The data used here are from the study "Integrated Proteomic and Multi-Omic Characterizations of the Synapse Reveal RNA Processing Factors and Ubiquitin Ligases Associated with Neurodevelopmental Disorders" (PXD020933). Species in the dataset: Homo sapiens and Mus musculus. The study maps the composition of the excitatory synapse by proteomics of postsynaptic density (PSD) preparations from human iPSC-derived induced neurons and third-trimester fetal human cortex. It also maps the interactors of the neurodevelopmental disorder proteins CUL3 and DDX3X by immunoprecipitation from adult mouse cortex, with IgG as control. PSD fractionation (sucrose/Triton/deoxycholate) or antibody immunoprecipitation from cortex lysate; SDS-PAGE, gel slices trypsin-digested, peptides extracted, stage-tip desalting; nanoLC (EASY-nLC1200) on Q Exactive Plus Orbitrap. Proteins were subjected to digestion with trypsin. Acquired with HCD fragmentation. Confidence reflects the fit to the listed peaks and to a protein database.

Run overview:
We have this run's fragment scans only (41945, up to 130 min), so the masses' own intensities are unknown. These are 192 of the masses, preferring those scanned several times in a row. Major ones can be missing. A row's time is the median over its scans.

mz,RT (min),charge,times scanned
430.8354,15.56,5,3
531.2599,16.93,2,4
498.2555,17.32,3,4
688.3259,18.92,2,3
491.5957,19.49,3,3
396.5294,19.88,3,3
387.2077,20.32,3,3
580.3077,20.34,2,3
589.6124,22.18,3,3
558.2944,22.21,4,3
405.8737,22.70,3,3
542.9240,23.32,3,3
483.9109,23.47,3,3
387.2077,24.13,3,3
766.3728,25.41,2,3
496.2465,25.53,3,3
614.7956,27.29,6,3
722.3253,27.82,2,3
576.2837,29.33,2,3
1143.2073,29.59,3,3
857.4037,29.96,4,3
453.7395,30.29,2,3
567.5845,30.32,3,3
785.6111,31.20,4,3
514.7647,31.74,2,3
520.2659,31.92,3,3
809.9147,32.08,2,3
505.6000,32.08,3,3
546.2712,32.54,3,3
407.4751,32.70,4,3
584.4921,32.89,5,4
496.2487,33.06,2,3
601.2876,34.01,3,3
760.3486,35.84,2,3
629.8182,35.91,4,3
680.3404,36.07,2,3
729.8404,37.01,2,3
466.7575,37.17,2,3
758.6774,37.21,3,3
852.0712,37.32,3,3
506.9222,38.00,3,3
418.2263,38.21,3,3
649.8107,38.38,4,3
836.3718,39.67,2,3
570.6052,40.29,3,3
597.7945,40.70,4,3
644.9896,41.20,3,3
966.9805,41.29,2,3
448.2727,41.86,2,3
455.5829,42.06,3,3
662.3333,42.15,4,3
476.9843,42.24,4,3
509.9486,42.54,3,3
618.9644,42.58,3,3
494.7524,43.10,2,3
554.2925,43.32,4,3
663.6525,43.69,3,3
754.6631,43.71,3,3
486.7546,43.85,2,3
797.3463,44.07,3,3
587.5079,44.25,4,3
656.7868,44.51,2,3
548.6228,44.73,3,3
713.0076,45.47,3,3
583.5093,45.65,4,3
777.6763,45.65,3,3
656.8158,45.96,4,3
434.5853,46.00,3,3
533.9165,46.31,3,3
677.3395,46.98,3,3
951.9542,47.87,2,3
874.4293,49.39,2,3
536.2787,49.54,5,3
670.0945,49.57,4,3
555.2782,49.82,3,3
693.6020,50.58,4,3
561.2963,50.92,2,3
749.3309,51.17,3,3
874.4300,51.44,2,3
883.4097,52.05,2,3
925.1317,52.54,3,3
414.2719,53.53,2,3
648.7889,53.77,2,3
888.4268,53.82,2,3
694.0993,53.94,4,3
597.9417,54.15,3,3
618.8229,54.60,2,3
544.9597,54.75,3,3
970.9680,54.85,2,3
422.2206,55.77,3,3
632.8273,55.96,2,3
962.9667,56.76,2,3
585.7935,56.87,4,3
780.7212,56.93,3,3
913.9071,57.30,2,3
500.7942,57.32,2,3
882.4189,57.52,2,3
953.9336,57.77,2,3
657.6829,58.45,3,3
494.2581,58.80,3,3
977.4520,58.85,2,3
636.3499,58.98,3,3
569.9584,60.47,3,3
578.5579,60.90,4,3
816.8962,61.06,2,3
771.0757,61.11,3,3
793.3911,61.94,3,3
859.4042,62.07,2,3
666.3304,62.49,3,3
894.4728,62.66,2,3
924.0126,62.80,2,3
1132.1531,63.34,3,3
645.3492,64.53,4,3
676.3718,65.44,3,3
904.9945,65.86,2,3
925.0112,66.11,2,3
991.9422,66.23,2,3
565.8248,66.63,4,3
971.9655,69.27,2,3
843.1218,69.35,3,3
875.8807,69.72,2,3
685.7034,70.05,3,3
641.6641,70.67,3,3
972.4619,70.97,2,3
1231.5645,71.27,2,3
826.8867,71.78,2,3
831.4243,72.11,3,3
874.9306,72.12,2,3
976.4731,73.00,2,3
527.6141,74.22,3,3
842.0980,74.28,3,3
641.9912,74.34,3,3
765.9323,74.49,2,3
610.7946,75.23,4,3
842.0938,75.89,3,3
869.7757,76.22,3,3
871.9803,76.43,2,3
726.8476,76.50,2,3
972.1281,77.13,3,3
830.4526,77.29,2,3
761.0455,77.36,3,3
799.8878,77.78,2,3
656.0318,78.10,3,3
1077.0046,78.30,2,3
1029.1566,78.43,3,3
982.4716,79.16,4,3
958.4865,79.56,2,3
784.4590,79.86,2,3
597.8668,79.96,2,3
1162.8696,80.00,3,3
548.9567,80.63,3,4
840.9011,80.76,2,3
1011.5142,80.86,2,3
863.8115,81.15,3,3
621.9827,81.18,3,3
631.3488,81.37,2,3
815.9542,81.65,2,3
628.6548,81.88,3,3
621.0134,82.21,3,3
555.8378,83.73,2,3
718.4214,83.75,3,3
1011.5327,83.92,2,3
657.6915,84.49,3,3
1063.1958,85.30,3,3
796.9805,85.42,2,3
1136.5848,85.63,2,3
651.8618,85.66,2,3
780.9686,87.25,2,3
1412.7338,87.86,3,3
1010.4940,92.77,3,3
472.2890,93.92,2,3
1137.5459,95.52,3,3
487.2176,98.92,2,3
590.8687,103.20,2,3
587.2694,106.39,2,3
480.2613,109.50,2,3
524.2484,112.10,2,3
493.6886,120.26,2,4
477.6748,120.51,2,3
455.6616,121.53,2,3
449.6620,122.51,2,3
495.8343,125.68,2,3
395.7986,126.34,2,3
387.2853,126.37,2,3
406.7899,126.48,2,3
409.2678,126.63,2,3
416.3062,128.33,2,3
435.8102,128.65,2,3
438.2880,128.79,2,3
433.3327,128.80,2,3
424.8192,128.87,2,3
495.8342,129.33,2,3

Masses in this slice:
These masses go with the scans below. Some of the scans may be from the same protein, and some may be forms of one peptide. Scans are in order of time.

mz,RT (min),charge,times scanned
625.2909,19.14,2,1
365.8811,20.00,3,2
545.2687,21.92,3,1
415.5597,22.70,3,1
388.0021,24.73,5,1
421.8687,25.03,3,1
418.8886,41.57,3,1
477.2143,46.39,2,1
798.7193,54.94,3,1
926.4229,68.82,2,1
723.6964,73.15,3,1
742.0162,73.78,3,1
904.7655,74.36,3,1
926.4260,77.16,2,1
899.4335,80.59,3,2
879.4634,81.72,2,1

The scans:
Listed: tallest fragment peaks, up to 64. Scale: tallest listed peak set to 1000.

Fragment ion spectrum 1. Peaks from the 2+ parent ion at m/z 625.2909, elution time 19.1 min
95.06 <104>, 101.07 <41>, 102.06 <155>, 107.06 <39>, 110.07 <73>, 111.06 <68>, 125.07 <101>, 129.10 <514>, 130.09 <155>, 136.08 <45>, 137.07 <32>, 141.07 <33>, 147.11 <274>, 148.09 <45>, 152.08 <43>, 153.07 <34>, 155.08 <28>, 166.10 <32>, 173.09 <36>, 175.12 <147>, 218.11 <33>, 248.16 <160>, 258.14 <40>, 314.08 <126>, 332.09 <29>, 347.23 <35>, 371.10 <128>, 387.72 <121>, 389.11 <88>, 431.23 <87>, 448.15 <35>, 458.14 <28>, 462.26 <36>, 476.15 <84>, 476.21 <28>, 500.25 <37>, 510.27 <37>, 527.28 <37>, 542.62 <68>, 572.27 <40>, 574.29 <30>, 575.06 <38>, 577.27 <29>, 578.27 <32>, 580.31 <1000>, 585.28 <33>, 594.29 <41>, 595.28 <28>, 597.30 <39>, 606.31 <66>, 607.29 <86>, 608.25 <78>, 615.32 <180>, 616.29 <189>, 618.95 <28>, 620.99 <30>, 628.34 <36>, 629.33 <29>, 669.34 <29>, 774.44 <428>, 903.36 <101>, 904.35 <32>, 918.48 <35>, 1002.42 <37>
Shortlist:
#1 C(+39.99)STGSPSKDVTK, 75%
Source protein: Centrosomal protein of 170 kDa (CEP170, Q5SW79), if the peptide is right
Peak labels:
95.06 <104> n/a, 101.07 <41> n/a, 102.06 <155> n/a, 107.06 <39> n/a, 110.07 <73> n/a, 111.06 <68> n/a, 125.07 <101> n/a, 129.10 <514> y1-H2O, 130.09 <155> y1-NH3, 136.08 <45> n/a, 137.07 <32> n/a, 141.07 <33> n/a, 147.11 <274> y1, 148.09 <45> n/a, 152.08 <43> n/a, 153.07 <34> n/a, 155.08 <28> n/a, 166.10 <32> n/a, 173.09 <36> n/a, 175.12 <147> n/a, 218.11 <33> n/a, 248.16 <160> y2, 258.14 <40> n/a, 314.08 <126> b3-H2O, 332.09 <29> b3, 347.23 <35> y3, 371.10 <128> b4-H2O, 387.72 <121> y7++, 389.11 <88> b4, 431.23 <87> y8++, 448.15 <35> a5, 458.14 <28> b5-H2O, 462.26 <36> y4, 476.15 <84> b5, 476.21 <28> n/a, 500.25 <37> n/a, 510.27 <37> y10++, 527.28 <37> internal PSKDV, 542.62 <68> n/a, 572.27 <40> n/a, 574.29 <30> n/a, 575.06 <38> n/a, 577.27 <29> n/a, 578.27 <32> n/a, 580.31 <1000> n/a, 585.28 <33> n/a, 594.29 <41> n/a, 595.28 <28> n/a, 597.30 <39> n/a, 606.31 <66> n/a, 607.29 <86> n/a, 608.25 <78> n/a, 615.32 <180> n/a, 616.29 <189> precursor-H2O++, 618.95 <28> n/a, 620.99 <30> n/a, 628.34 <36> n/a, 629.33 <29> n/a, 669.34 <29> n/a, 774.44 <428> y7, 903.36 <101> b9, 904.35 <32> n/a, 918.48 <35> y9, 1002.42 <37> b10

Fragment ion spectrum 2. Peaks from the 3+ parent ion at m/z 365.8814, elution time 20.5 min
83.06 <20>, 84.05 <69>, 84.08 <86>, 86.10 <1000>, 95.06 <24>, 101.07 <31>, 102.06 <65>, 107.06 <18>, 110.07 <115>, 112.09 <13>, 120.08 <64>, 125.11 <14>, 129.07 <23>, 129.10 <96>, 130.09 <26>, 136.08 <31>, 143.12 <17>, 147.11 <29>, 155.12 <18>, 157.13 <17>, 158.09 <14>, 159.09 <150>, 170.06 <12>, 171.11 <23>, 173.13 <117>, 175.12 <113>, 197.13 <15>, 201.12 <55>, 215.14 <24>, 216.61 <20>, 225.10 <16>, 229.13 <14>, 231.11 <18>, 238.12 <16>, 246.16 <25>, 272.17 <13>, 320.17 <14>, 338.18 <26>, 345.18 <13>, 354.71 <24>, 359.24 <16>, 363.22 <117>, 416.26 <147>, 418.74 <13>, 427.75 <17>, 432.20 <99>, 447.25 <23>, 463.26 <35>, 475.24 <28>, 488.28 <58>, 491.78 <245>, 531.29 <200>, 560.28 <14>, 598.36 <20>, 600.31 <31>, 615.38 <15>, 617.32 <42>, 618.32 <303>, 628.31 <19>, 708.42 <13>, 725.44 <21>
Shortlist:
#1 LGAEPTVRPR, 99%
Source protein: Tau-tubulin kinase 1 (TTBK1, Q5TCY1)
Peak labels:
83.06 <20> n/a, 84.05 <69> imm. E-H2O, 84.08 <86> n/a, 86.10 <1000> imm. L/I, 95.06 <24> n/a, 101.07 <31> internal GA-CO, 102.06 <65> imm. E, 107.06 <18> n/a, 110.07 <115> n/a, 112.09 <13> imm. R-NH3, 120.08 <64> n/a, 125.11 <14> n/a, 129.07 <23> internal GA, 129.10 <96> n/a, 130.09 <26> n/a, 136.08 <31> n/a, 143.12 <17> a2, 147.11 <29> n/a, 155.12 <18> n/a, 157.13 <17> n/a, 158.09 <14> y1-NH3, 159.09 <150> n/a, 170.06 <12> n/a, 171.11 <23> b2, 173.13 <117> internal TV-CO, 175.12 <113> y1, 197.13 <15> n/a, 201.12 <55> internal TV, 215.14 <24> n/a, 216.61 <20> n/a, 225.10 <16> n/a, 229.13 <14> n/a, 231.11 <18> n/a, 238.12 <16> n/a, 246.16 <25> n/a, 272.17 <13> y2, 320.17 <14> n/a, 338.18 <26> n/a, 345.18 <13> n/a, 354.71 <24> y6-NH3++, 359.24 <16> n/a, 363.22 <117> y6++, 416.26 <147> n/a, 418.74 <13> y7-H2O++, 427.75 <17> y7++, 432.20 <99> n/a, 447.25 <23> n/a, 463.26 <35> y8++, 475.24 <28> n/a, 488.28 <58> n/a, 491.78 <245> y9++, 531.29 <200> n/a, 560.28 <14> n/a, 598.36 <20> n/a, 600.31 <31> n/a, 615.38 <15> n/a, 617.32 <42> n/a, 618.32 <303> n/a, 628.31 <19> n/a, 708.42 <13> y6-NH3, 725.44 <21> y6

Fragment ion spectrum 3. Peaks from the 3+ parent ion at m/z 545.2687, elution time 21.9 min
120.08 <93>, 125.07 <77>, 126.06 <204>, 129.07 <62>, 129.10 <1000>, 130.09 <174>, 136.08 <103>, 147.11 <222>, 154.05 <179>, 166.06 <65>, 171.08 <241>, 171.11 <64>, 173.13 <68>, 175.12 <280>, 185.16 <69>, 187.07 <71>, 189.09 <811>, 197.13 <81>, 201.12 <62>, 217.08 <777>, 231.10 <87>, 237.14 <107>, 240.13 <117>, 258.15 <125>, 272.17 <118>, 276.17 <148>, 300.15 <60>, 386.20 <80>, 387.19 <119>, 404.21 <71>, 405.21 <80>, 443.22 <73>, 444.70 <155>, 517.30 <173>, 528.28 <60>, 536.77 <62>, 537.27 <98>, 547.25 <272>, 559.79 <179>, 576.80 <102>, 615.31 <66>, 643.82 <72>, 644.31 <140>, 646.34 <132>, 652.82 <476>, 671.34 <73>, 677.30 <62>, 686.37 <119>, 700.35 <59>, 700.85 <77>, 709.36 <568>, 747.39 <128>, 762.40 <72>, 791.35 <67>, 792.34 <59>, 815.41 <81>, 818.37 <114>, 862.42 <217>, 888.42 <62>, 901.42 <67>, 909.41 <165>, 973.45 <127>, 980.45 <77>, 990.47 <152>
Shortlist:
#1 SEIGEKQDTELQEK, 99%
Source protein: Centrosomal protein of 170 kDa (CEP170, Q5SW79)
Peak labels:
120.08 <93> n/a, 125.07 <77> n/a, 126.06 <204> n/a, 129.07 <62> n/a, 129.10 <1000> y1-H2O, 130.09 <174> y1-NH3, 136.08 <103> n/a, 147.11 <222> y1, 154.05 <179> n/a, 166.06 <65> n/a, 171.08 <241> n/a, 171.11 <64> internal IG, 173.13 <68> n/a, 175.12 <280> n/a, 185.16 <69> n/a, 187.07 <71> internal GE, 189.09 <811> a2, 197.13 <81> n/a, 201.12 <62> n/a, 217.08 <777> b2, 231.10 <87> internal TE, 237.14 <107> n/a, 240.13 <117> n/a, 258.15 <125> y2-H2O, 272.17 <118> n/a, 276.17 <148> n/a, 300.15 <60> internal EIG, 386.20 <80> y3-H2O, 387.19 <119> b4, 404.21 <71> y3, 405.21 <80> n/a, 443.22 <73> internal GEKQ, 444.70 <155> n/a, 517.30 <173> y4, 528.28 <60> n/a, 536.77 <62> n/a, 537.27 <98> n/a, 547.25 <272> n/a, 559.79 <179> y9++, 576.80 <102> n/a, 615.31 <66> y10-H2O++, 643.82 <72> y11-H2O++, 644.31 <140> y11-NH3++, 646.34 <132> y5, 652.82 <476> y11++, 671.34 <73> n/a, 677.30 <62> n/a, 686.37 <119> n/a, 700.35 <59> y12-H2O++, 700.85 <77> y12-NH3++, 709.36 <568> y12++, 747.39 <128> y6, 762.40 <72> n/a, 791.35 <67> n/a, 792.34 <59> n/a, 815.41 <81> n/a, 818.37 <114> n/a, 862.42 <217> y7, 888.42 <62> n/a, 901.42 <67> n/a, 909.41 <165> n/a, 973.45 <127> y8-NH3, 980.45 <77> n/a, 990.47 <152> y8

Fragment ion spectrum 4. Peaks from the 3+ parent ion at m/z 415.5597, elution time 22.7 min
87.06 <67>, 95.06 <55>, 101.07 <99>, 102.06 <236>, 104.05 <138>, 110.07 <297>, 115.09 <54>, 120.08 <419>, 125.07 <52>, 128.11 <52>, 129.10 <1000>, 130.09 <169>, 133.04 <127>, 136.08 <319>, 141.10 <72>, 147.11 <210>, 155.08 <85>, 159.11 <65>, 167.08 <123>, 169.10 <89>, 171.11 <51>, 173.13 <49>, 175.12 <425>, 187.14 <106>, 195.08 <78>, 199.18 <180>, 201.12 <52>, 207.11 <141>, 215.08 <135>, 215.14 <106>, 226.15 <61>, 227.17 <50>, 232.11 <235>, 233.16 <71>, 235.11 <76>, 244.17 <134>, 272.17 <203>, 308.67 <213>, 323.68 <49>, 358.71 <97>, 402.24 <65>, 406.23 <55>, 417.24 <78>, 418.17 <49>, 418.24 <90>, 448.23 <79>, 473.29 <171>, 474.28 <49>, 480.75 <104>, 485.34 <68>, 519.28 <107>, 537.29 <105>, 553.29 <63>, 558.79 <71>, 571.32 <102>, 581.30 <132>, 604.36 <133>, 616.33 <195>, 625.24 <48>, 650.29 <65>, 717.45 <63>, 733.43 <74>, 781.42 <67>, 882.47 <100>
Shortlist:
#1 KSFTSLYKDR, 99%
Source protein: Centrosomal protein of 170 kDa (CEP170, Q5SW79)
Peak labels:
87.06 <67> n/a, 95.06 <55> n/a, 101.07 <99> n/a, 102.06 <236> n/a, 104.05 <138> n/a, 110.07 <297> n/a, 115.09 <54> n/a, 120.08 <419> imm. F, 125.07 <52> n/a, 128.11 <52> n/a, 129.10 <1000> n/a, 130.09 <169> n/a, 133.04 <127> n/a, 136.08 <319> imm. Y, 141.10 <72> n/a, 147.11 <210> n/a, 155.08 <85> n/a, 159.11 <65> n/a, 167.08 <123> n/a, 169.10 <89> n/a, 171.11 <51> n/a, 173.13 <49> n/a, 175.12 <425> y1, 187.14 <106> n/a, 195.08 <78> n/a, 199.18 <180> n/a, 201.12 <52> n/a, 207.11 <141> n/a, 215.08 <135> n/a, 215.14 <106> n/a, 226.15 <61> n/a, 227.17 <50> n/a, 232.11 <235> n/a, 233.16 <71> n/a, 235.11 <76> n/a, 244.17 <134> n/a, 272.17 <203> n/a, 308.67 <213> n/a, 323.68 <49> b6-H2O++, 358.71 <97> n/a, 402.24 <65> n/a, 406.23 <55> n/a, 417.24 <78> n/a, 418.17 <49> n/a, 418.24 <90> y3, 448.23 <79> n/a, 473.29 <171> n/a, 474.28 <49> n/a, 480.75 <104> n/a, 485.34 <68> n/a, 519.28 <107> n/a, 537.29 <105> n/a, 553.29 <63> n/a, 558.79 <71> y9++, 571.32 <102> n/a, 581.30 <132> y4, 604.36 <133> n/a, 616.33 <195> n/a, 625.24 <48> n/a, 650.29 <65> n/a, 717.45 <63> n/a, 733.43 <74> n/a, 781.42 <67> y6, 882.47 <100> y7

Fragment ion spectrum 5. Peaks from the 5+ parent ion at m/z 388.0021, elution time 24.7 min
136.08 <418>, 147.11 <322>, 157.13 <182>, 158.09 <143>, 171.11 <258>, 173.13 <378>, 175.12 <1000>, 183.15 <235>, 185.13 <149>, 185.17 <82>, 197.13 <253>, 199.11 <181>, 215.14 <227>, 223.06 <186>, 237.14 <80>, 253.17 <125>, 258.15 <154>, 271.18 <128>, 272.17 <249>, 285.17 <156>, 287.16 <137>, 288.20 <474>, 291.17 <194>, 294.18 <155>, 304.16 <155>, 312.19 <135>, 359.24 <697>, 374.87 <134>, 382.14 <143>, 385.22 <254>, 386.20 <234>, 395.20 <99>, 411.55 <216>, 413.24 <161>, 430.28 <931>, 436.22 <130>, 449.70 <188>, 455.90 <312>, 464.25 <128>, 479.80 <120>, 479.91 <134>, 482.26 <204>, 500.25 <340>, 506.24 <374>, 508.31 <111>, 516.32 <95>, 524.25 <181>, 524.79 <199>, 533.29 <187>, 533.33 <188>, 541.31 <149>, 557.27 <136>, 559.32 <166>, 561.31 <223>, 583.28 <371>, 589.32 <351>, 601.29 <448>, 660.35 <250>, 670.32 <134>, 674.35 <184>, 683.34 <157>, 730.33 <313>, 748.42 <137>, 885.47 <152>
Shortlist:
#1 TPLTSADEHVHSKLEGSK, 99%
Source protein: Centrosomal protein of 170 kDa (CEP170, Q5SW79)
Peak labels:
136.08 <418> n/a, 147.11 <322> y1, 157.13 <182> n/a, 158.09 <143> n/a, 171.11 <258> a2, 173.13 <378> n/a, 175.12 <1000> n/a, 183.15 <235> n/a, 185.13 <149> n/a, 185.17 <82> n/a, 197.13 <253> n/a, 199.11 <181> b2, 215.14 <227> n/a, 223.06 <186> n/a, 237.14 <80> n/a, 253.17 <125> n/a, 258.15 <154> y5-H2O++, 271.18 <128> n/a, 272.17 <249> n/a, 285.17 <156> n/a, 287.16 <137> n/a, 288.20 <474> n/a, 291.17 <194> y3, 294.18 <155> b3-H2O, 304.16 <155> n/a, 312.19 <135> b3, 359.24 <697> n/a, 374.87 <134> n/a, 382.14 <143> n/a, 385.22 <254> n/a, 386.20 <234> n/a, 395.20 <99> n/a, 411.55 <216> n/a, 413.24 <161> b4, 430.28 <931> n/a, 436.22 <130> n/a, 449.70 <188> n/a, 455.90 <312> y12+++, 464.25 <128> n/a, 479.80 <120> n/a, 479.91 <134> n/a, 482.26 <204> b5-H2O, 500.25 <340> n/a, 506.24 <374> n/a, 508.31 <111> n/a, 516.32 <95> n/a, 524.25 <181> n/a, 524.79 <199> n/a, 533.29 <187> y5, 533.33 <188> n/a, 541.31 <149> n/a, 557.27 <136> n/a, 559.32 <166> n/a, 561.31 <223> y10++, 583.28 <371> n/a, 589.32 <351> n/a, 601.29 <448> n/a, 660.35 <250> n/a, 670.32 <134> n/a, 674.35 <184> n/a, 683.34 <157> y12++, 730.33 <313> n/a, 748.42 <137> y7, 885.47 <152> y8
Another precursor seems to contribute: LRDDTEAAIR (3+, m/z 387.21): 175.12 = y1 | 288.20 = y2 | 359.24 = y3 | 385.22 = b3 | 430.28 = y4 | 500.25 = b4 | 559.32 = y5 | 601.29 = b5

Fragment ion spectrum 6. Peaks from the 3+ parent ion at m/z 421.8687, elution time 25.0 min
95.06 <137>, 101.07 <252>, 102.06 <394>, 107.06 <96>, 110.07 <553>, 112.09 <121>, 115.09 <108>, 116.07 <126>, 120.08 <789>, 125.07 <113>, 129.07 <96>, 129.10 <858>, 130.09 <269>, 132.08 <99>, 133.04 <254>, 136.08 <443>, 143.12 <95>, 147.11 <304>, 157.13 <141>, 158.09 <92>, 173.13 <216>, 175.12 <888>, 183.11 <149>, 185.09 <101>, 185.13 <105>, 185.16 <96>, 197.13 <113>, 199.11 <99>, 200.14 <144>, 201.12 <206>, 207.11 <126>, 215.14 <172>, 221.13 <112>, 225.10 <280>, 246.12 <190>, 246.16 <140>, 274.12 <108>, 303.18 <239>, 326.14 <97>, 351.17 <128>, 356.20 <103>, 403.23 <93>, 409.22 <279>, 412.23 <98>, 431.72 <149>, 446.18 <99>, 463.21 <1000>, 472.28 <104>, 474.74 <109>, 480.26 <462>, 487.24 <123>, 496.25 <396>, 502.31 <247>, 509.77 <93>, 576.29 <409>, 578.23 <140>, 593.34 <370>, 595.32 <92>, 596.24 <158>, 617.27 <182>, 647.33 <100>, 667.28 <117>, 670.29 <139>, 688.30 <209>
Shortlist:
#1 SHTSFGALC(+57.02)QR, 99%
Source protein: Protein dispatched homolog 2 (DISP2, A7MBM2)
Peak labels:
95.06 <137> n/a, 101.07 <252> imm. Q, 102.06 <394> n/a, 107.06 <96> n/a, 110.07 <553> imm. H, 112.09 <121> imm. R-NH3, 115.09 <108> n/a, 116.07 <126> n/a, 120.08 <789> imm. F, 125.07 <113> n/a, 129.07 <96> n/a, 129.10 <858> n/a, 130.09 <269> n/a, 132.08 <99> n/a, 133.04 <254> imm. C(cam), 136.08 <443> n/a, 143.12 <95> n/a, 147.11 <304> n/a, 157.13 <141> n/a, 158.09 <92> y1-NH3, 173.13 <216> n/a, 175.12 <888> y1, 183.11 <149> n/a, 185.09 <101> n/a, 185.13 <105> n/a, 185.16 <96> n/a, 197.13 <113> n/a, 199.11 <99> n/a, 200.14 <144> n/a, 201.12 <206> n/a, 207.11 <126> n/a, 215.14 <172> n/a, 221.13 <112> n/a, 225.10 <280> b2, 246.12 <190> n/a, 246.16 <140> n/a, 274.12 <108> n/a, 303.18 <239> y2, 326.14 <97> b3, 351.17 <128> n/a, 356.20 <103> n/a, 403.23 <93> n/a, 409.22 <279> n/a, 412.23 <98> n/a, 431.72 <149> n/a, 446.18 <99> y3-NH3, 463.21 <1000> y3, 472.28 <104> n/a, 474.74 <109> n/a, 480.26 <462> n/a, 487.24 <123> n/a, 496.25 <396> n/a, 502.31 <247> n/a, 509.77 <93> n/a, 576.29 <409> y4, 578.23 <140> n/a, 593.34 <370> n/a, 595.32 <92> n/a, 596.24 <158> n/a, 617.27 <182> b6, 647.33 <100> y5, 667.28 <117> n/a, 670.29 <139> b7-H2O, 688.30 <209> b7
Another precursor seems to contribute: DAHGNTALAYAR (3+, m/z 420.54): 246.16 = y2 | 409.22 = y3 | 480.26 = y4 | 593.34 = y5 | 667.28 = b7

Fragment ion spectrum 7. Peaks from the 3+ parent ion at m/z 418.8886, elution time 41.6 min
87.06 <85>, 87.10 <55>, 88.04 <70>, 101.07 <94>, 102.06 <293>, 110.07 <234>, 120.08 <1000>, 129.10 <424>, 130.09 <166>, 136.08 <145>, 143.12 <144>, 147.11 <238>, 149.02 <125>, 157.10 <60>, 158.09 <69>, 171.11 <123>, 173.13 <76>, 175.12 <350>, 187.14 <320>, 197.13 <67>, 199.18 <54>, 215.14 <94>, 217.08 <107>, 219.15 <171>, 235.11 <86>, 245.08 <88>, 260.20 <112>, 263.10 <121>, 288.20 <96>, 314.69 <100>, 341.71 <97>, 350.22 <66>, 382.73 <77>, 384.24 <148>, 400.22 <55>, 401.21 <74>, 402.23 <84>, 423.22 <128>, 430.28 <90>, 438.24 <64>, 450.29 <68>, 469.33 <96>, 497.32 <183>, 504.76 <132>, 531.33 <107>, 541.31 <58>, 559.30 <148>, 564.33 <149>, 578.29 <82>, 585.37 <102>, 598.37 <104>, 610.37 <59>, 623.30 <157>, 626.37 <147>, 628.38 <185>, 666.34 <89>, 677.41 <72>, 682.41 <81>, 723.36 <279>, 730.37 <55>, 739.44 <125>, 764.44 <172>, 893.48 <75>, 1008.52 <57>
Shortlist:
#1 VFDESLNFRK, 99%
Source protein: Centrosomal protein of 170 kDa (CEP170, Q5SW79)
Peak labels:
87.06 <85> imm. N, 87.10 <55> n/a, 88.04 <70> imm. D, 101.07 <94> n/a, 102.06 <293> imm. E, 110.07 <234> n/a, 120.08 <1000> imm. F, 129.10 <424> y1-H2O, 130.09 <166> y1-NH3, 136.08 <145> n/a, 143.12 <144> n/a, 147.11 <238> y1, 149.02 <125> n/a, 157.10 <60> n/a, 158.09 <69> n/a, 171.11 <123> n/a, 173.13 <76> n/a, 175.12 <350> n/a, 187.14 <320> n/a, 197.13 <67> n/a, 199.18 <54> n/a, 215.14 <94> n/a, 217.08 <107> n/a, 219.15 <171> a2, 235.11 <86> n/a, 245.08 <88> n/a, 260.20 <112> n/a, 263.10 <121> n/a, 288.20 <96> n/a, 314.69 <100> n/a, 341.71 <97> n/a, 350.22 <66> n/a, 382.73 <77> y6++, 384.24 <148> n/a, 400.22 <55> n/a, 401.21 <74> n/a, 402.23 <84> n/a, 423.22 <128> n/a, 430.28 <90> n/a, 438.24 <64> y7-H2O++, 450.29 <68> y3, 469.33 <96> n/a, 497.32 <183> n/a, 504.76 <132> y8++, 531.33 <107> n/a, 541.31 <58> n/a, 559.30 <148> n/a, 564.33 <149> y4, 578.29 <82> y9++, 585.37 <102> n/a, 598.37 <104> n/a, 610.37 <59> n/a, 623.30 <157> n/a, 626.37 <147> n/a, 628.38 <185> n/a, 666.34 <89> n/a, 677.41 <72> y5, 682.41 <81> n/a, 723.36 <279> n/a, 730.37 <55> n/a, 739.44 <125> n/a, 764.44 <172> y6, 893.48 <75> y7, 1008.52 <57> y8

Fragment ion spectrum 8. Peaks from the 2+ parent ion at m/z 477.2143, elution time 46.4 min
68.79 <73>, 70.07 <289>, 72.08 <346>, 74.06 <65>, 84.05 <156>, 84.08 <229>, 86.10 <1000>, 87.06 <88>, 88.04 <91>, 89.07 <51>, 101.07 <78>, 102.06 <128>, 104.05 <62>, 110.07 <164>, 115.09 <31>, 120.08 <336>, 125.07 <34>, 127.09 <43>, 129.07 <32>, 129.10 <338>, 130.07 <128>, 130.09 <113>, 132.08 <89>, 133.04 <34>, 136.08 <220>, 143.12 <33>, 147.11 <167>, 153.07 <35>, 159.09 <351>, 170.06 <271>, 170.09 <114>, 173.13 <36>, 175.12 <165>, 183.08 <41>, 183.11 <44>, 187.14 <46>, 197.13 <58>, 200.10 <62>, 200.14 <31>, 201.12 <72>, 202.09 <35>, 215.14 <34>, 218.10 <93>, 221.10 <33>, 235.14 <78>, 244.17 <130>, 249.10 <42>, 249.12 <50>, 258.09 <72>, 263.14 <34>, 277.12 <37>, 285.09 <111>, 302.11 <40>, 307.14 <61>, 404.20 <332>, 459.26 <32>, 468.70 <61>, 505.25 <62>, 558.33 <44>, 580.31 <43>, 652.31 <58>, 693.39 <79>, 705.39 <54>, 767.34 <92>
Shortlist:
#1 WDFTPC(+57.02)K, 99%
Source protein: V-type proton ATPase catalytic subunit A (ATP6V1A, P38606)
Peak labels:
68.79 <73> n/a, 70.07 <289> imm. P, 72.08 <346> n/a, 74.06 <65> imm. T, 84.05 <156> n/a, 84.08 <229> imm. K-NH3, 86.10 <1000> n/a, 87.06 <88> n/a, 88.04 <91> imm. D, 89.07 <51> n/a, 101.07 <78> n/a, 102.06 <128> n/a, 104.05 <62> n/a, 110.07 <164> n/a, 115.09 <31> n/a, 120.08 <336> imm. F, 125.07 <34> n/a, 127.09 <43> n/a, 129.07 <32> n/a, 129.10 <338> y1-H2O, 130.07 <128> n/a, 130.09 <113> y1-NH3, 132.08 <89> n/a, 133.04 <34> imm. C(cam), 136.08 <220> n/a, 143.12 <33> n/a, 147.11 <167> y1, 153.07 <35> n/a, 159.09 <351> imm. W, 170.06 <271> n/a, 170.09 <114> n/a, 173.13 <36> n/a, 175.12 <165> n/a, 183.08 <41> n/a, 183.11 <44> n/a, 187.14 <46> n/a, 197.13 <58> n/a, 200.10 <62> n/a, 200.14 <31> n/a, 201.12 <72> n/a, 202.09 <35> n/a, 215.14 <34> n/a, 218.10 <93> n/a, 221.10 <33> n/a, 235.14 <78> n/a, 244.17 <130> n/a, 249.10 <42> n/a, 249.12 <50> n/a, 258.09 <72> n/a, 263.14 <34> n/a, 277.12 <37> n/a, 285.09 <111> n/a, 302.11 <40> b2, 307.14 <61> y2, 404.20 <332> y3, 459.26 <32> n/a, 468.70 <61> precursor-NH3++, 505.25 <62> y4, 558.33 <44> n/a, 580.31 <43> n/a, 652.31 <58> y5, 693.39 <79> n/a, 705.39 <54> n/a, 767.34 <92> y6

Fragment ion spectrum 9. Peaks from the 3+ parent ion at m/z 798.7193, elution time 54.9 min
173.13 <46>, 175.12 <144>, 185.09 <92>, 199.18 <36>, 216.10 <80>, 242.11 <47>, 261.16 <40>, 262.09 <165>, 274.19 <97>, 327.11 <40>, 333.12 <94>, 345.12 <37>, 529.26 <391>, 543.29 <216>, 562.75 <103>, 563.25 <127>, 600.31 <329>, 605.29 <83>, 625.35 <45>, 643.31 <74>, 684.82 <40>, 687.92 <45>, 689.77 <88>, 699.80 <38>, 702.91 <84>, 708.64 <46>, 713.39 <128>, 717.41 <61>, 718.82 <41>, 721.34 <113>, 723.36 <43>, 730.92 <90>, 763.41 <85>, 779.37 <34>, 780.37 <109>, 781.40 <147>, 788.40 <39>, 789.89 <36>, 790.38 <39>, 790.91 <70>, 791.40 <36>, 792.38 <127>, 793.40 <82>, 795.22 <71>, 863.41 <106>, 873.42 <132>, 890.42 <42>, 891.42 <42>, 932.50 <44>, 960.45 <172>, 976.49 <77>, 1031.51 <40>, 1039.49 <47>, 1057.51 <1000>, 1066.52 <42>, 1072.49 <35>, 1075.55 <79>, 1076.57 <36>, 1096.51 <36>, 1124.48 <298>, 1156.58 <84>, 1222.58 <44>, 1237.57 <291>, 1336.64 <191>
Shortlist:
#1 TC(+57.02)ALYYHSGALVPSC(+57.02)LGPGQNK via the M+1 peak, 99%
Source protein: Protein dispatched homolog 2 (DISP2, A7MBM2)
Peak labels:
173.13 <46> n/a, 175.12 <144> n/a, 185.09 <92> internal PS, 199.18 <36> n/a, 216.10 <80> internal SGA, 242.11 <47> n/a, 261.16 <40> y2, 262.09 <165> b2, 274.19 <97> n/a, 327.11 <40> internal PSC(+57.02)-H2O, 333.12 <94> b3, 345.12 <37> internal PSC(+57.02), 529.26 <391> y10++, 543.29 <216> y5, 562.75 <103> b10++, 563.25 <127> b10++ 13C, 600.31 <329> y6, 605.29 <83> n/a, 625.35 <45> n/a, 643.31 <74> n/a, 684.82 <40> n/a, 687.92 <45> n/a, 689.77 <88> n/a, 699.80 <38> n/a, 702.91 <84> n/a, 708.64 <46> n/a, 713.39 <128> y7, 717.41 <61> n/a, 718.82 <41> n/a, 721.34 <113> n/a, 723.36 <43> n/a, 730.92 <90> n/a, 763.41 <85> n/a, 779.37 <34> n/a, 780.37 <109> n/a, 781.40 <147> n/a, 788.40 <39> n/a, 789.89 <36> n/a, 790.38 <39> n/a, 790.91 <70> n/a, 791.40 <36> n/a, 792.38 <127> precursor-H2O+++, 793.40 <82> n/a, 795.22 <71> n/a, 863.41 <106> n/a, 873.42 <132> y8, 890.42 <42> n/a, 891.42 <42> n/a, 932.50 <44> n/a, 960.45 <172> y9, 976.49 <77> n/a, 1031.51 <40> n/a, 1039.49 <47> y10-H2O, 1057.51 <1000> y10, 1066.52 <42> y20++, 1072.49 <35> n/a, 1075.55 <79> n/a, 1076.57 <36> n/a, 1096.51 <36> n/a, 1124.48 <298> b10, 1156.58 <84> y11, 1222.58 <44> n/a, 1237.57 <291> b11, 1336.64 <191> b12

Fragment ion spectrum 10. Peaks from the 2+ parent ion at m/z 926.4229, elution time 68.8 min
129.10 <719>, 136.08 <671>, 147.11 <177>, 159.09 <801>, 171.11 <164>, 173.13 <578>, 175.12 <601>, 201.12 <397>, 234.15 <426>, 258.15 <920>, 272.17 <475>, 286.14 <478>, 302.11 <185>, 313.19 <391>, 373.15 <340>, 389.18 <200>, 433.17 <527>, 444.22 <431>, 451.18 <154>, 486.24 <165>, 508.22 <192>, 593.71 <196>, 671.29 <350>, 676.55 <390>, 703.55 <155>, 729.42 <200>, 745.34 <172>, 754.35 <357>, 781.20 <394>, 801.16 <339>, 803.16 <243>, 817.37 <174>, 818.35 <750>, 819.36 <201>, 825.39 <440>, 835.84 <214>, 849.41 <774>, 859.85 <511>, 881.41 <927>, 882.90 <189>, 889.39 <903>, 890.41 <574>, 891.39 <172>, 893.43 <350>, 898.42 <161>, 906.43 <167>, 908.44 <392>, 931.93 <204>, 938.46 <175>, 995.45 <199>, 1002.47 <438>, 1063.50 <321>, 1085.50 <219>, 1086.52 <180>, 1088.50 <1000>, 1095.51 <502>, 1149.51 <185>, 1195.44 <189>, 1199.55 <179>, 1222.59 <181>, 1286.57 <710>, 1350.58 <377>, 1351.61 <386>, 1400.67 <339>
Shortlist:
#1 TVGMLSNM(+15.99)IAFYDM(+15.99)AR, 90%
Source protein: V-type proton ATPase catalytic subunit A (ATP6V1A, P38606)
Peak labels:
129.10 <719> n/a, 136.08 <671> imm. Y, 147.11 <177> n/a, 159.09 <801> n/a, 171.11 <164> n/a, 173.13 <578> a2, 175.12 <601> y1, 201.12 <397> b2, 234.15 <426> n/a, 258.15 <920> b3, 272.17 <475> n/a, 286.14 <478> n/a, 302.11 <185> n/a, 313.19 <391> n/a, 373.15 <340> n/a, 389.18 <200> b4, 433.17 <527> n/a, 444.22 <431> y4-CH4SO, 451.18 <154> n/a, 486.24 <165> n/a, 508.22 <192> y4, 593.71 <196> n/a, 671.29 <350> y5, 676.55 <390> n/a, 703.55 <155> n/a, 729.42 <200> n/a, 745.34 <172> n/a, 754.35 <357> y6-CH4SO, 781.20 <394> n/a, 801.16 <339> n/a, 803.16 <243> n/a, 817.37 <174> y14-H2O++, 818.35 <750> y6, 819.36 <201> n/a, 825.39 <440> y7-CH4SO, 835.84 <214> n/a, 849.41 <774> n/a, 859.85 <511> n/a, 881.41 <927> n/a, 882.90 <189> n/a, 889.39 <903> y7, 890.41 <574> n/a, 891.39 <172> n/a, 893.43 <350> n/a, 898.42 <161> n/a, 906.43 <167> n/a, 908.44 <392> n/a, 931.93 <204> n/a, 938.46 <175> n/a, 995.45 <199> n/a, 1002.47 <438> y8, 1063.50 <321> n/a, 1085.50 <219> n/a, 1086.52 <180> n/a, 1088.50 <1000> n/a, 1095.51 <502> n/a, 1149.51 <185> y9, 1195.44 <189> n/a, 1199.55 <179> y10-CH4SO, 1222.59 <181> n/a, 1286.57 <710> n/a, 1350.58 <377> y11, 1351.61 <386> n/a, 1400.67 <339> n/a

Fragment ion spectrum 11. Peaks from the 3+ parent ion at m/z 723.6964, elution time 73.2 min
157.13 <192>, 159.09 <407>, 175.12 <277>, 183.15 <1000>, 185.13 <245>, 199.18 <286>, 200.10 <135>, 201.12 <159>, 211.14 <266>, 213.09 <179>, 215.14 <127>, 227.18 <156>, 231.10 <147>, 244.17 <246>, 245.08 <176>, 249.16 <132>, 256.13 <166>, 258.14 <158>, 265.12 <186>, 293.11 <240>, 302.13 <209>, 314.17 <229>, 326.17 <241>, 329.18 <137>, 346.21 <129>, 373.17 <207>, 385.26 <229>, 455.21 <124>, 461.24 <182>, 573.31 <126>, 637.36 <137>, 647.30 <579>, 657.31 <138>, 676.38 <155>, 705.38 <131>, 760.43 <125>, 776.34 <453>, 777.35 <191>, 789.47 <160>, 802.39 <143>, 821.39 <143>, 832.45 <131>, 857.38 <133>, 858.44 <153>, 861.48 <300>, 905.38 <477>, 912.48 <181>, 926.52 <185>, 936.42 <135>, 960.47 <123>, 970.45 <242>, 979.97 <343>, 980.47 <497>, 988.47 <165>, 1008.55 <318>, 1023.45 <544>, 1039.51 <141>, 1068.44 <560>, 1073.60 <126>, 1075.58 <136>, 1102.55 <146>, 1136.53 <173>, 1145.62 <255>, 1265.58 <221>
Shortlist:
#1 (+26.02)-ALDEYYDKHFTEFVPLR, 85%
Source protein: V-type proton ATPase catalytic subunit A (ATP6V1A, P38606)
Peak labels:
157.13 <192> n/a, 159.09 <407> n/a, 175.12 <277> y1, 183.15 <1000> a2, 185.13 <245> n/a, 199.18 <286> n/a, 200.10 <135> n/a, 201.12 <159> n/a, 211.14 <266> b2, 213.09 <179> n/a, 215.14 <127> n/a, 227.18 <156> n/a, 231.10 <147> n/a, 244.17 <246> n/a, 245.08 <176> n/a, 249.16 <132> n/a, 256.13 <166> n/a, 258.14 <158> n/a, 265.12 <186> n/a, 293.11 <240> n/a, 302.13 <209> n/a, 314.17 <229> n/a, 326.17 <241> b3, 329.18 <137> n/a, 346.21 <129> n/a, 373.17 <207> n/a, 385.26 <229> y3, 455.21 <124> b4, 461.24 <182> n/a, 573.31 <126> y9++, 637.36 <137> y10++, 647.30 <579> n/a, 657.31 <138> n/a, 676.38 <155> n/a, 705.38 <131> n/a, 760.43 <125> y6, 776.34 <453> n/a, 777.35 <191> n/a, 789.47 <160> n/a, 802.39 <143> n/a, 821.39 <143> n/a, 832.45 <131> n/a, 857.38 <133> n/a, 858.44 <153> n/a, 861.48 <300> y7, 905.38 <477> n/a, 912.48 <181> n/a, 926.52 <185> n/a, 936.42 <135> n/a, 960.47 <123> n/a, 970.45 <242> n/a, 979.97 <343> y15++, 980.47 <497> y15++ 13C, 988.47 <165> n/a, 1008.55 <318> y8, 1023.45 <544> n/a, 1039.51 <141> n/a, 1068.44 <560> n/a, 1073.60 <126> n/a, 1075.58 <136> n/a, 1102.55 <146> n/a, 1136.53 <173> n/a, 1145.62 <255> y9, 1265.58 <221> n/a

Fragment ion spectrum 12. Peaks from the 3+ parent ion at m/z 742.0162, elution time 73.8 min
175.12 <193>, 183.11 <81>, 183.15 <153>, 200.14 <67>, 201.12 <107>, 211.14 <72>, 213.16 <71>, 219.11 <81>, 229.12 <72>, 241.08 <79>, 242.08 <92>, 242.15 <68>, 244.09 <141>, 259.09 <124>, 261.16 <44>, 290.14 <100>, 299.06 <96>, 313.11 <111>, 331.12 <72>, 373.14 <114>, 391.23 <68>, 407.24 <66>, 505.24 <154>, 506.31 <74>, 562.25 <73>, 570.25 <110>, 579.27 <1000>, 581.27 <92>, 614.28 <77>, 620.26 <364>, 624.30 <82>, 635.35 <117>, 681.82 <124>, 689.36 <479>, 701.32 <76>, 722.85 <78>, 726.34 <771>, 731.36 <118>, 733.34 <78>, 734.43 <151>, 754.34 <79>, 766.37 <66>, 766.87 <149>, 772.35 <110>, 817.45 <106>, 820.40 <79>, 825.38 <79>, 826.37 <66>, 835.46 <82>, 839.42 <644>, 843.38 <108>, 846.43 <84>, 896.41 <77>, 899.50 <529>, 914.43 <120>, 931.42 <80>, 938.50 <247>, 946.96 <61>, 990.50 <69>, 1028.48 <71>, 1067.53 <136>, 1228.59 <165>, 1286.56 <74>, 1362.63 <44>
Shortlist:
#1 QVEEQSAAANEEVLFPFC(+57.02)R, 99%
Source protein: Centrosomal protein of 170 kDa (CEP170, Q5SW79)
Peak labels:
175.12 <193> y1, 183.11 <81> n/a, 183.15 <153> n/a, 200.14 <67> a2, 201.12 <107> internal VE-CO, 211.14 <72> n/a, 213.16 <71> internal VL, 219.11 <81> n/a, 229.12 <72> internal VE, 241.08 <79> internal EE-H2O, 242.08 <92> n/a, 242.15 <68> n/a, 244.09 <141> internal NE, 259.09 <124> internal EE, 261.16 <44> internal LF, 290.14 <100> y4++, 299.06 <96> n/a, 313.11 <111> n/a, 331.12 <72> n/a, 373.14 <114> internal NEE, 391.23 <68> n/a, 407.24 <66> n/a, 505.24 <154> n/a, 506.31 <74> n/a, 562.25 <73> y4-NH3, 570.25 <110> n/a, 579.27 <1000> y4, 581.27 <92> n/a, 614.28 <77> b5, 620.26 <364> n/a, 624.30 <82> n/a, 635.35 <117> n/a, 681.82 <124> n/a, 689.36 <479> n/a, 701.32 <76> n/a, 722.85 <78> n/a, 726.34 <771> y5, 731.36 <118> n/a, 733.34 <78> n/a, 734.43 <151> n/a, 754.34 <79> b7-H2O, 766.37 <66> n/a, 766.87 <149> n/a, 772.35 <110> b7, 817.45 <106> n/a, 820.40 <79> n/a, 825.38 <79> b8-H2O, 826.37 <66> b8-NH3, 835.46 <82> n/a, 839.42 <644> y6, 843.38 <108> b8, 846.43 <84> n/a, 896.41 <77> b9-H2O, 899.50 <529> n/a, 914.43 <120> b9, 931.42 <80> n/a, 938.50 <247> y7, 946.96 <61> n/a, 990.50 <69> n/a, 1028.48 <71> b10, 1067.53 <136> y8, 1228.59 <165> n/a, 1286.56 <74> b12, 1362.63 <44> n/a
Another precursor seems to contribute: GLHVVEVTYDDVPIPNSPFK (3+, m/z 742.72): 391.23 = y3 | 407.24 = b4 | 506.31 = b5 | 635.35 = b6 | 689.36 = y6 | 734.43 = b7 | 899.50 = y8 | 1228.59 = b11

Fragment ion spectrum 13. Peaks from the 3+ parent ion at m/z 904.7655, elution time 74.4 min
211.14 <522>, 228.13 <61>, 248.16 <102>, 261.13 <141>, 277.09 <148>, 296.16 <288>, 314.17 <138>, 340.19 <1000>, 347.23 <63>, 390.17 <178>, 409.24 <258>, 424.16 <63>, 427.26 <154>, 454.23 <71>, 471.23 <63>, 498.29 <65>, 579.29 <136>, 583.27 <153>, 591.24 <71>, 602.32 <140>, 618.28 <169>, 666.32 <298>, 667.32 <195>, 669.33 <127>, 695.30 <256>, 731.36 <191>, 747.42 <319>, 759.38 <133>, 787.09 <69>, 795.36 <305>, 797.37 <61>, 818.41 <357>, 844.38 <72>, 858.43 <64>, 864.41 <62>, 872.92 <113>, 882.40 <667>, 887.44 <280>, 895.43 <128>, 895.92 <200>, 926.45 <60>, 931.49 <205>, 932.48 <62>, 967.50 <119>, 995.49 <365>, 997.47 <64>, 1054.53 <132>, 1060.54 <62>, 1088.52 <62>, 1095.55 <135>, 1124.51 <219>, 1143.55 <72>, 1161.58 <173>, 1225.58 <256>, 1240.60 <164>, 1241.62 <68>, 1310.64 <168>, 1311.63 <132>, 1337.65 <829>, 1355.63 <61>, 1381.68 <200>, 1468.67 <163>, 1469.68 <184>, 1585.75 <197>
Shortlist:
#1 IM(+15.99)EFSAPLPLENETEISESGM(+15.99)TVR, 99%
Source protein: Centrosomal protein of 170 kDa (CEP170, Q5SW79)
Peak labels:
211.14 <522> n/a, 228.13 <61> n/a, 248.16 <102> n/a, 261.13 <141> b2, 277.09 <148> n/a, 296.16 <288> n/a, 314.17 <138> n/a, 340.19 <1000> internal PLE, 347.23 <63> n/a, 390.17 <178> b3, 409.24 <258> n/a, 424.16 <63> internal M(+15.99)EF, 427.26 <154> n/a, 454.23 <71> internal PLEN, 471.23 <63> n/a, 498.29 <65> n/a, 579.29 <136> y5, 583.27 <153> internal PLENE, 591.24 <71> n/a, 602.32 <140> y6-CH4SO, 618.28 <169> n/a, 666.32 <298> y6, 667.32 <195> n/a, 669.33 <127> n/a, 695.30 <256> b6, 731.36 <191> n/a, 747.42 <319> n/a, 759.38 <133> n/a, 787.09 <69> n/a, 795.36 <305> y7, 797.37 <61> n/a, 818.41 <357> n/a, 844.38 <72> n/a, 858.43 <64> n/a, 864.41 <62> n/a, 872.92 <113> n/a, 882.40 <667> y8, 887.44 <280> b8-H2O, 895.43 <128> y16-H2O++, 895.92 <200> y16-NH3++, 926.45 <60> n/a, 931.49 <205> n/a, 932.48 <62> n/a, 967.50 <119> n/a, 995.49 <365> y9, 997.47 <64> n/a, 1054.53 <132> n/a, 1060.54 <62> n/a, 1088.52 <62> y20++, 1095.55 <135> n/a, 1124.51 <219> y10, 1143.55 <72> n/a, 1161.58 <173> y11-CH4SO, 1225.58 <256> y11, 1240.60 <164> n/a, 1241.62 <68> n/a, 1310.64 <168> n/a, 1311.63 <132> n/a, 1337.65 <829> n/a, 1355.63 <61> n/a, 1381.68 <200> n/a, 1468.67 <163> y13, 1469.68 <184> b13-H2O, 1585.75 <197> n/a

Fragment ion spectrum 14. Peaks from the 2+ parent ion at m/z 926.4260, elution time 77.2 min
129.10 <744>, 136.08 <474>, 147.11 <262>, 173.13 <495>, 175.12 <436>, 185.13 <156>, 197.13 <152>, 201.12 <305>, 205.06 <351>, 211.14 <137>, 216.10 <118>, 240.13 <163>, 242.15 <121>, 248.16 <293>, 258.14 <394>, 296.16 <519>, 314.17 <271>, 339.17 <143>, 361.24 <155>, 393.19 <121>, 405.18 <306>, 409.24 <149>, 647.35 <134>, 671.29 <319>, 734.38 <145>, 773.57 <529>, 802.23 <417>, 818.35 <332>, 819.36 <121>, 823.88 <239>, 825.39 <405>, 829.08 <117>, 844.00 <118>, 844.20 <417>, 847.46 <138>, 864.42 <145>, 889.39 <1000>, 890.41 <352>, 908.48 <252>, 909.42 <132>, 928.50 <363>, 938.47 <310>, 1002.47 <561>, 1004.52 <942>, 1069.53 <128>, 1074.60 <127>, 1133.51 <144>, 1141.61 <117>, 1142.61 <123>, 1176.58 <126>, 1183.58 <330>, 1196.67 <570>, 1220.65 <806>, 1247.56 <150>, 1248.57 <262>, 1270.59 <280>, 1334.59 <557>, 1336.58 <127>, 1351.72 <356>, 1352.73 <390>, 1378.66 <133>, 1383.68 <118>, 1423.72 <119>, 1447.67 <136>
Same precursor as scan 10, but 8 min later. A modification may sit on another residue here, which would move the fragments between the two sites. Recurring here: that scan's b2, b3, y1, y5, y6, y7 and y8.
Shortlist:
#1 TVGM(+15.99)LSNMIAFYDM(+15.99)AR, 99%
Source protein: V-type proton ATPase catalytic subunit A (ATP6V1A, P38606)
Peak labels:
129.10 <744> n/a, 136.08 <474> imm. Y, 147.11 <262> n/a, 173.13 <495> a2, 175.12 <436> y1, 185.13 <156> n/a, 197.13 <152> n/a, 201.12 <305> b2, 205.06 <351> n/a, 211.14 <137> n/a, 216.10 <118> n/a, 240.13 <163> b3-H2O, 242.15 <121> n/a, 248.16 <293> n/a, 258.14 <394> b3, 296.16 <519> n/a, 314.17 <271> n/a, 339.17 <143> n/a, 361.24 <155> n/a, 393.19 <121> y3, 405.18 <306> b4, 409.24 <149> n/a, 647.35 <134> n/a, 671.29 <319> y5, 734.38 <145> n/a, 773.57 <529> n/a, 802.23 <417> n/a, 818.35 <332> y6, 819.36 <121> n/a, 823.88 <239> n/a, 825.39 <405> y7-CH4SO, 829.08 <117> n/a, 844.00 <118> n/a, 844.20 <417> n/a, 847.46 <138> n/a, 864.42 <145> n/a, 889.39 <1000> y7, 890.41 <352> n/a, 908.48 <252> n/a, 909.42 <132> n/a, 928.50 <363> n/a, 938.47 <310> y8-CH4SO, 1002.47 <561> y8, 1004.52 <942> n/a, 1069.53 <128> n/a, 1074.60 <127> n/a, 1133.51 <144> y9, 1141.61 <117> n/a, 1142.61 <123> n/a, 1176.58 <126> n/a, 1183.58 <330> n/a, 1196.67 <570> n/a, 1220.65 <806> n/a, 1247.56 <150> y10, 1248.57 <262> n/a, 1270.59 <280> y11-CH4SO, 1334.59 <557> y11, 1336.58 <127> n/a, 1351.72 <356> n/a, 1352.73 <390> n/a, 1378.66 <133> n/a, 1383.68 <118> y12-CH4SO, 1423.72 <119> n/a, 1447.67 <136> y12

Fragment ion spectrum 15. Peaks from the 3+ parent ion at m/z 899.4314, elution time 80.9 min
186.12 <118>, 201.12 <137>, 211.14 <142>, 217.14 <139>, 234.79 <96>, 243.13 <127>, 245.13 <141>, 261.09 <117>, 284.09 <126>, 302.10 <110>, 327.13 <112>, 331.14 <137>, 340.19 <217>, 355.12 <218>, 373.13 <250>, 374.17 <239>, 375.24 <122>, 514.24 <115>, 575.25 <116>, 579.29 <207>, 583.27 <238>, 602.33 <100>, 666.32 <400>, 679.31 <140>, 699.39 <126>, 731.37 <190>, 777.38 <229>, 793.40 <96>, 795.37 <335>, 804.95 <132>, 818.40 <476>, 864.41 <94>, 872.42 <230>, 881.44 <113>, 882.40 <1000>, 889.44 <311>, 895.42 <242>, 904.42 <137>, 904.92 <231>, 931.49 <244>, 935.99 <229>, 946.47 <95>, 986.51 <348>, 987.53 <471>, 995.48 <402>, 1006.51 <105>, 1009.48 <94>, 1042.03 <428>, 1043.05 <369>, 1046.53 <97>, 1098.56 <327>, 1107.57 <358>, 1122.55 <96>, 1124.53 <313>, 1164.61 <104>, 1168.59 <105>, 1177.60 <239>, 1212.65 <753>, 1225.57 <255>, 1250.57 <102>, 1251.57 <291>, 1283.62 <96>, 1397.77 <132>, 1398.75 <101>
Compared with scan 13, this peptide measures about 16.00 Da lighter. The peaks in common include that scan's y5, y6, y7, y8, y9, y10 and y11. Shifted by that mass: that scan's b2 to 245.13, b3 to 374.17, b6 to 679.31.
Shortlist:
#1 IMEFSAPLPLENETEISESGM(+15.99)TVR, 99%
Source protein: Centrosomal protein of 170 kDa (CEP170, Q5SW79)
Peak labels:
186.12 <118> n/a, 201.12 <137> n/a, 211.14 <142> n/a, 217.14 <139> a2, 234.79 <96> n/a, 243.13 <127> n/a, 245.13 <141> b2, 261.09 <117> n/a, 284.09 <126> n/a, 302.10 <110> n/a, 327.13 <112> n/a, 331.14 <137> n/a, 340.19 <217> internal PLE, 355.12 <218> internal ENE-H2O, 373.13 <250> internal ENE, 374.17 <239> b3, 375.24 <122> y3, 514.24 <115> n/a, 575.25 <116> n/a, 579.29 <207> y5, 583.27 <238> internal PLENE, 602.33 <100> y6-CH4SO, 666.32 <400> y6, 679.31 <140> b6, 699.39 <126> n/a, 731.37 <190> y7-CH4SO, 777.38 <229> n/a, 793.40 <96> n/a, 795.37 <335> y7, 804.95 <132> n/a, 818.40 <476> y8-CH4SO, 864.41 <94> n/a, 872.42 <230> y16-CH4SO++, 881.44 <113> n/a, 882.40 <1000> y8, 889.44 <311> b8, 895.42 <242> y16-H2O++, 904.42 <137> y16++, 904.92 <231> y16++ 13C, 931.49 <244> y9-CH4SO, 935.99 <229> n/a, 946.47 <95> n/a, 986.51 <348> b9, 987.53 <471> n/a, 995.48 <402> y9, 1006.51 <105> n/a, 1009.48 <94> n/a, 1042.03 <428> n/a, 1043.05 <369> n/a, 1046.53 <97> n/a, 1098.56 <327> n/a, 1107.57 <358> n/a, 1122.55 <96> n/a, 1124.53 <313> y10, 1164.61 <104> n/a, 1168.59 <105> n/a, 1177.60 <239> n/a, 1212.65 <753> n/a, 1225.57 <255> y11, 1250.57 <102> n/a, 1251.57 <291> n/a, 1283.62 <96> n/a, 1397.77 <132> n/a, 1398.75 <101> n/a

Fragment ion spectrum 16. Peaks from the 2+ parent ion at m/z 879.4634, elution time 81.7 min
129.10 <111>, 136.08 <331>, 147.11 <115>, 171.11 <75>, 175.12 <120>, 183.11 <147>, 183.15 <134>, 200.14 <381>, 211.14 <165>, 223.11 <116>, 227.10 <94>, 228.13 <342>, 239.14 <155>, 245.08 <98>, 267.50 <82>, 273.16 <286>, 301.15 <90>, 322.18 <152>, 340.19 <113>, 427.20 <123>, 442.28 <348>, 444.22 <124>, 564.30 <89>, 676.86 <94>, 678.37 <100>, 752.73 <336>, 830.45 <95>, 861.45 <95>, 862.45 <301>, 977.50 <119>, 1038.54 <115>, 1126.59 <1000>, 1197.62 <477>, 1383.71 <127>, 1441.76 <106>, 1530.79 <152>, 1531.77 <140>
Shortlist:
#1 QVFSVAPPFEVN(+0.98)GLPR, 85%
Source protein: Tau-tubulin kinase 1 (TTBK1, Q5TCY1)
Peak labels:
129.10 <111> n/a, 136.08 <331> n/a, 147.11 <115> n/a, 171.11 <75> internal VA, 175.12 <120> y1, 183.11 <147> n/a, 183.15 <134> internal LP-CO, 200.14 <381> a2, 211.14 <165> internal LP, 223.11 <116> n/a, 227.10 <94> n/a, 228.13 <342> b2, 239.14 <155> n/a, 245.08 <98> n/a, 267.50 <82> n/a, 273.16 <286> n/a, 301.15 <90> n/a, 322.18 <152> n/a, 340.19 <113> n/a, 427.20 <123> n/a, 442.28 <348> y4, 444.22 <124> b4-H2O, 564.30 <89> n/a, 676.86 <94> n/a, 678.37 <100> n/a, 752.73 <336> n/a, 830.45 <95> n/a, 861.45 <95> n/a, 862.45 <301> n/a, 977.50 <119> n/a, 1038.54 <115> n/a, 1126.59 <1000> y10, 1197.62 <477> y11, 1383.71 <127> n/a, 1441.76 <106> n/a, 1530.79 <152> y14, 1531.77 <140> n/a

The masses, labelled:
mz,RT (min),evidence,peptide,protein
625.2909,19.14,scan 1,C(+39.99)STGSPSKDVTK (uncertain),"CEP170, if the peptide is right"
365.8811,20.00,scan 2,LGAEPTVRPR,TTBK1
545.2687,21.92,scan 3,SEIGEKQDTELQEK,CEP170
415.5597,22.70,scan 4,KSFTSLYKDR,CEP170
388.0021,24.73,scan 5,TPLTSADEHVHSKLEGSK,CEP170
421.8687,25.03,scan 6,SHTSFGALC(+57.02)QR,DISP2
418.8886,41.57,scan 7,VFDESLNFRK,CEP170
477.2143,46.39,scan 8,WDFTPC(+57.02)K,ATP6V1A
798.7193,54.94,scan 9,TC(+57.02)ALYYHSGALVPSC(+57.02)LGPGQNK via the M+1 peak,DISP2
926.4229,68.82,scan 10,TVGMLSNM(+15.99)IAFYDM(+15.99)AR,ATP6V1A
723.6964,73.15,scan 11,(+26.02)-ALDEYYDKHFTEFVPLR,ATP6V1A
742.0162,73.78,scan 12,QVEEQSAAANEEVLFPFC(+57.02)R,CEP170
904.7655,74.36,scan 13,IM(+15.99)EFSAPLPLENETEISESGM(+15.99)TVR,CEP170
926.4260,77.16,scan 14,TVGM(+15.99)LSNMIAFYDM(+15.99)AR,ATP6V1A
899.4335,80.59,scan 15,IMEFSAPLPLENETEISESGM(+15.99)TVR,CEP170
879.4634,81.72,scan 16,QVFSVAPPFEVN(+0.98)GLPR,TTBK1

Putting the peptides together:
- Scans 2 and 16: 2 peptides of Tau-tubulin kinase 1 (TTBK1, Q5TCY1). These scans cover residues 587-596 and 662-677 of its 1321 residues.
- Scans 3, 4, 5, 7, 12, 13 and 15: 6 peptides of Centrosomal protein of 170 kDa (CEP170, Q5SW79). These scans cover residues 218-236, 603-626, 667-680, 957-966, 1055-1072 and 1358-1367 of its 1584 residues. Scan 1 may belong here too.
- Scans 6 and 9: 2 peptides of Protein dispatched homolog 2 (DISP2, A7MBM2). These scans cover residues 318-328 and 370-391 of its 1401 residues.
- Scans 8, 10, 11 and 14: 3 peptides of V-type proton ATPase catalytic subunit A (ATP6V1A, P38606). These scans cover residues 133-139, 460-476 and 537-552 of its 617 residues.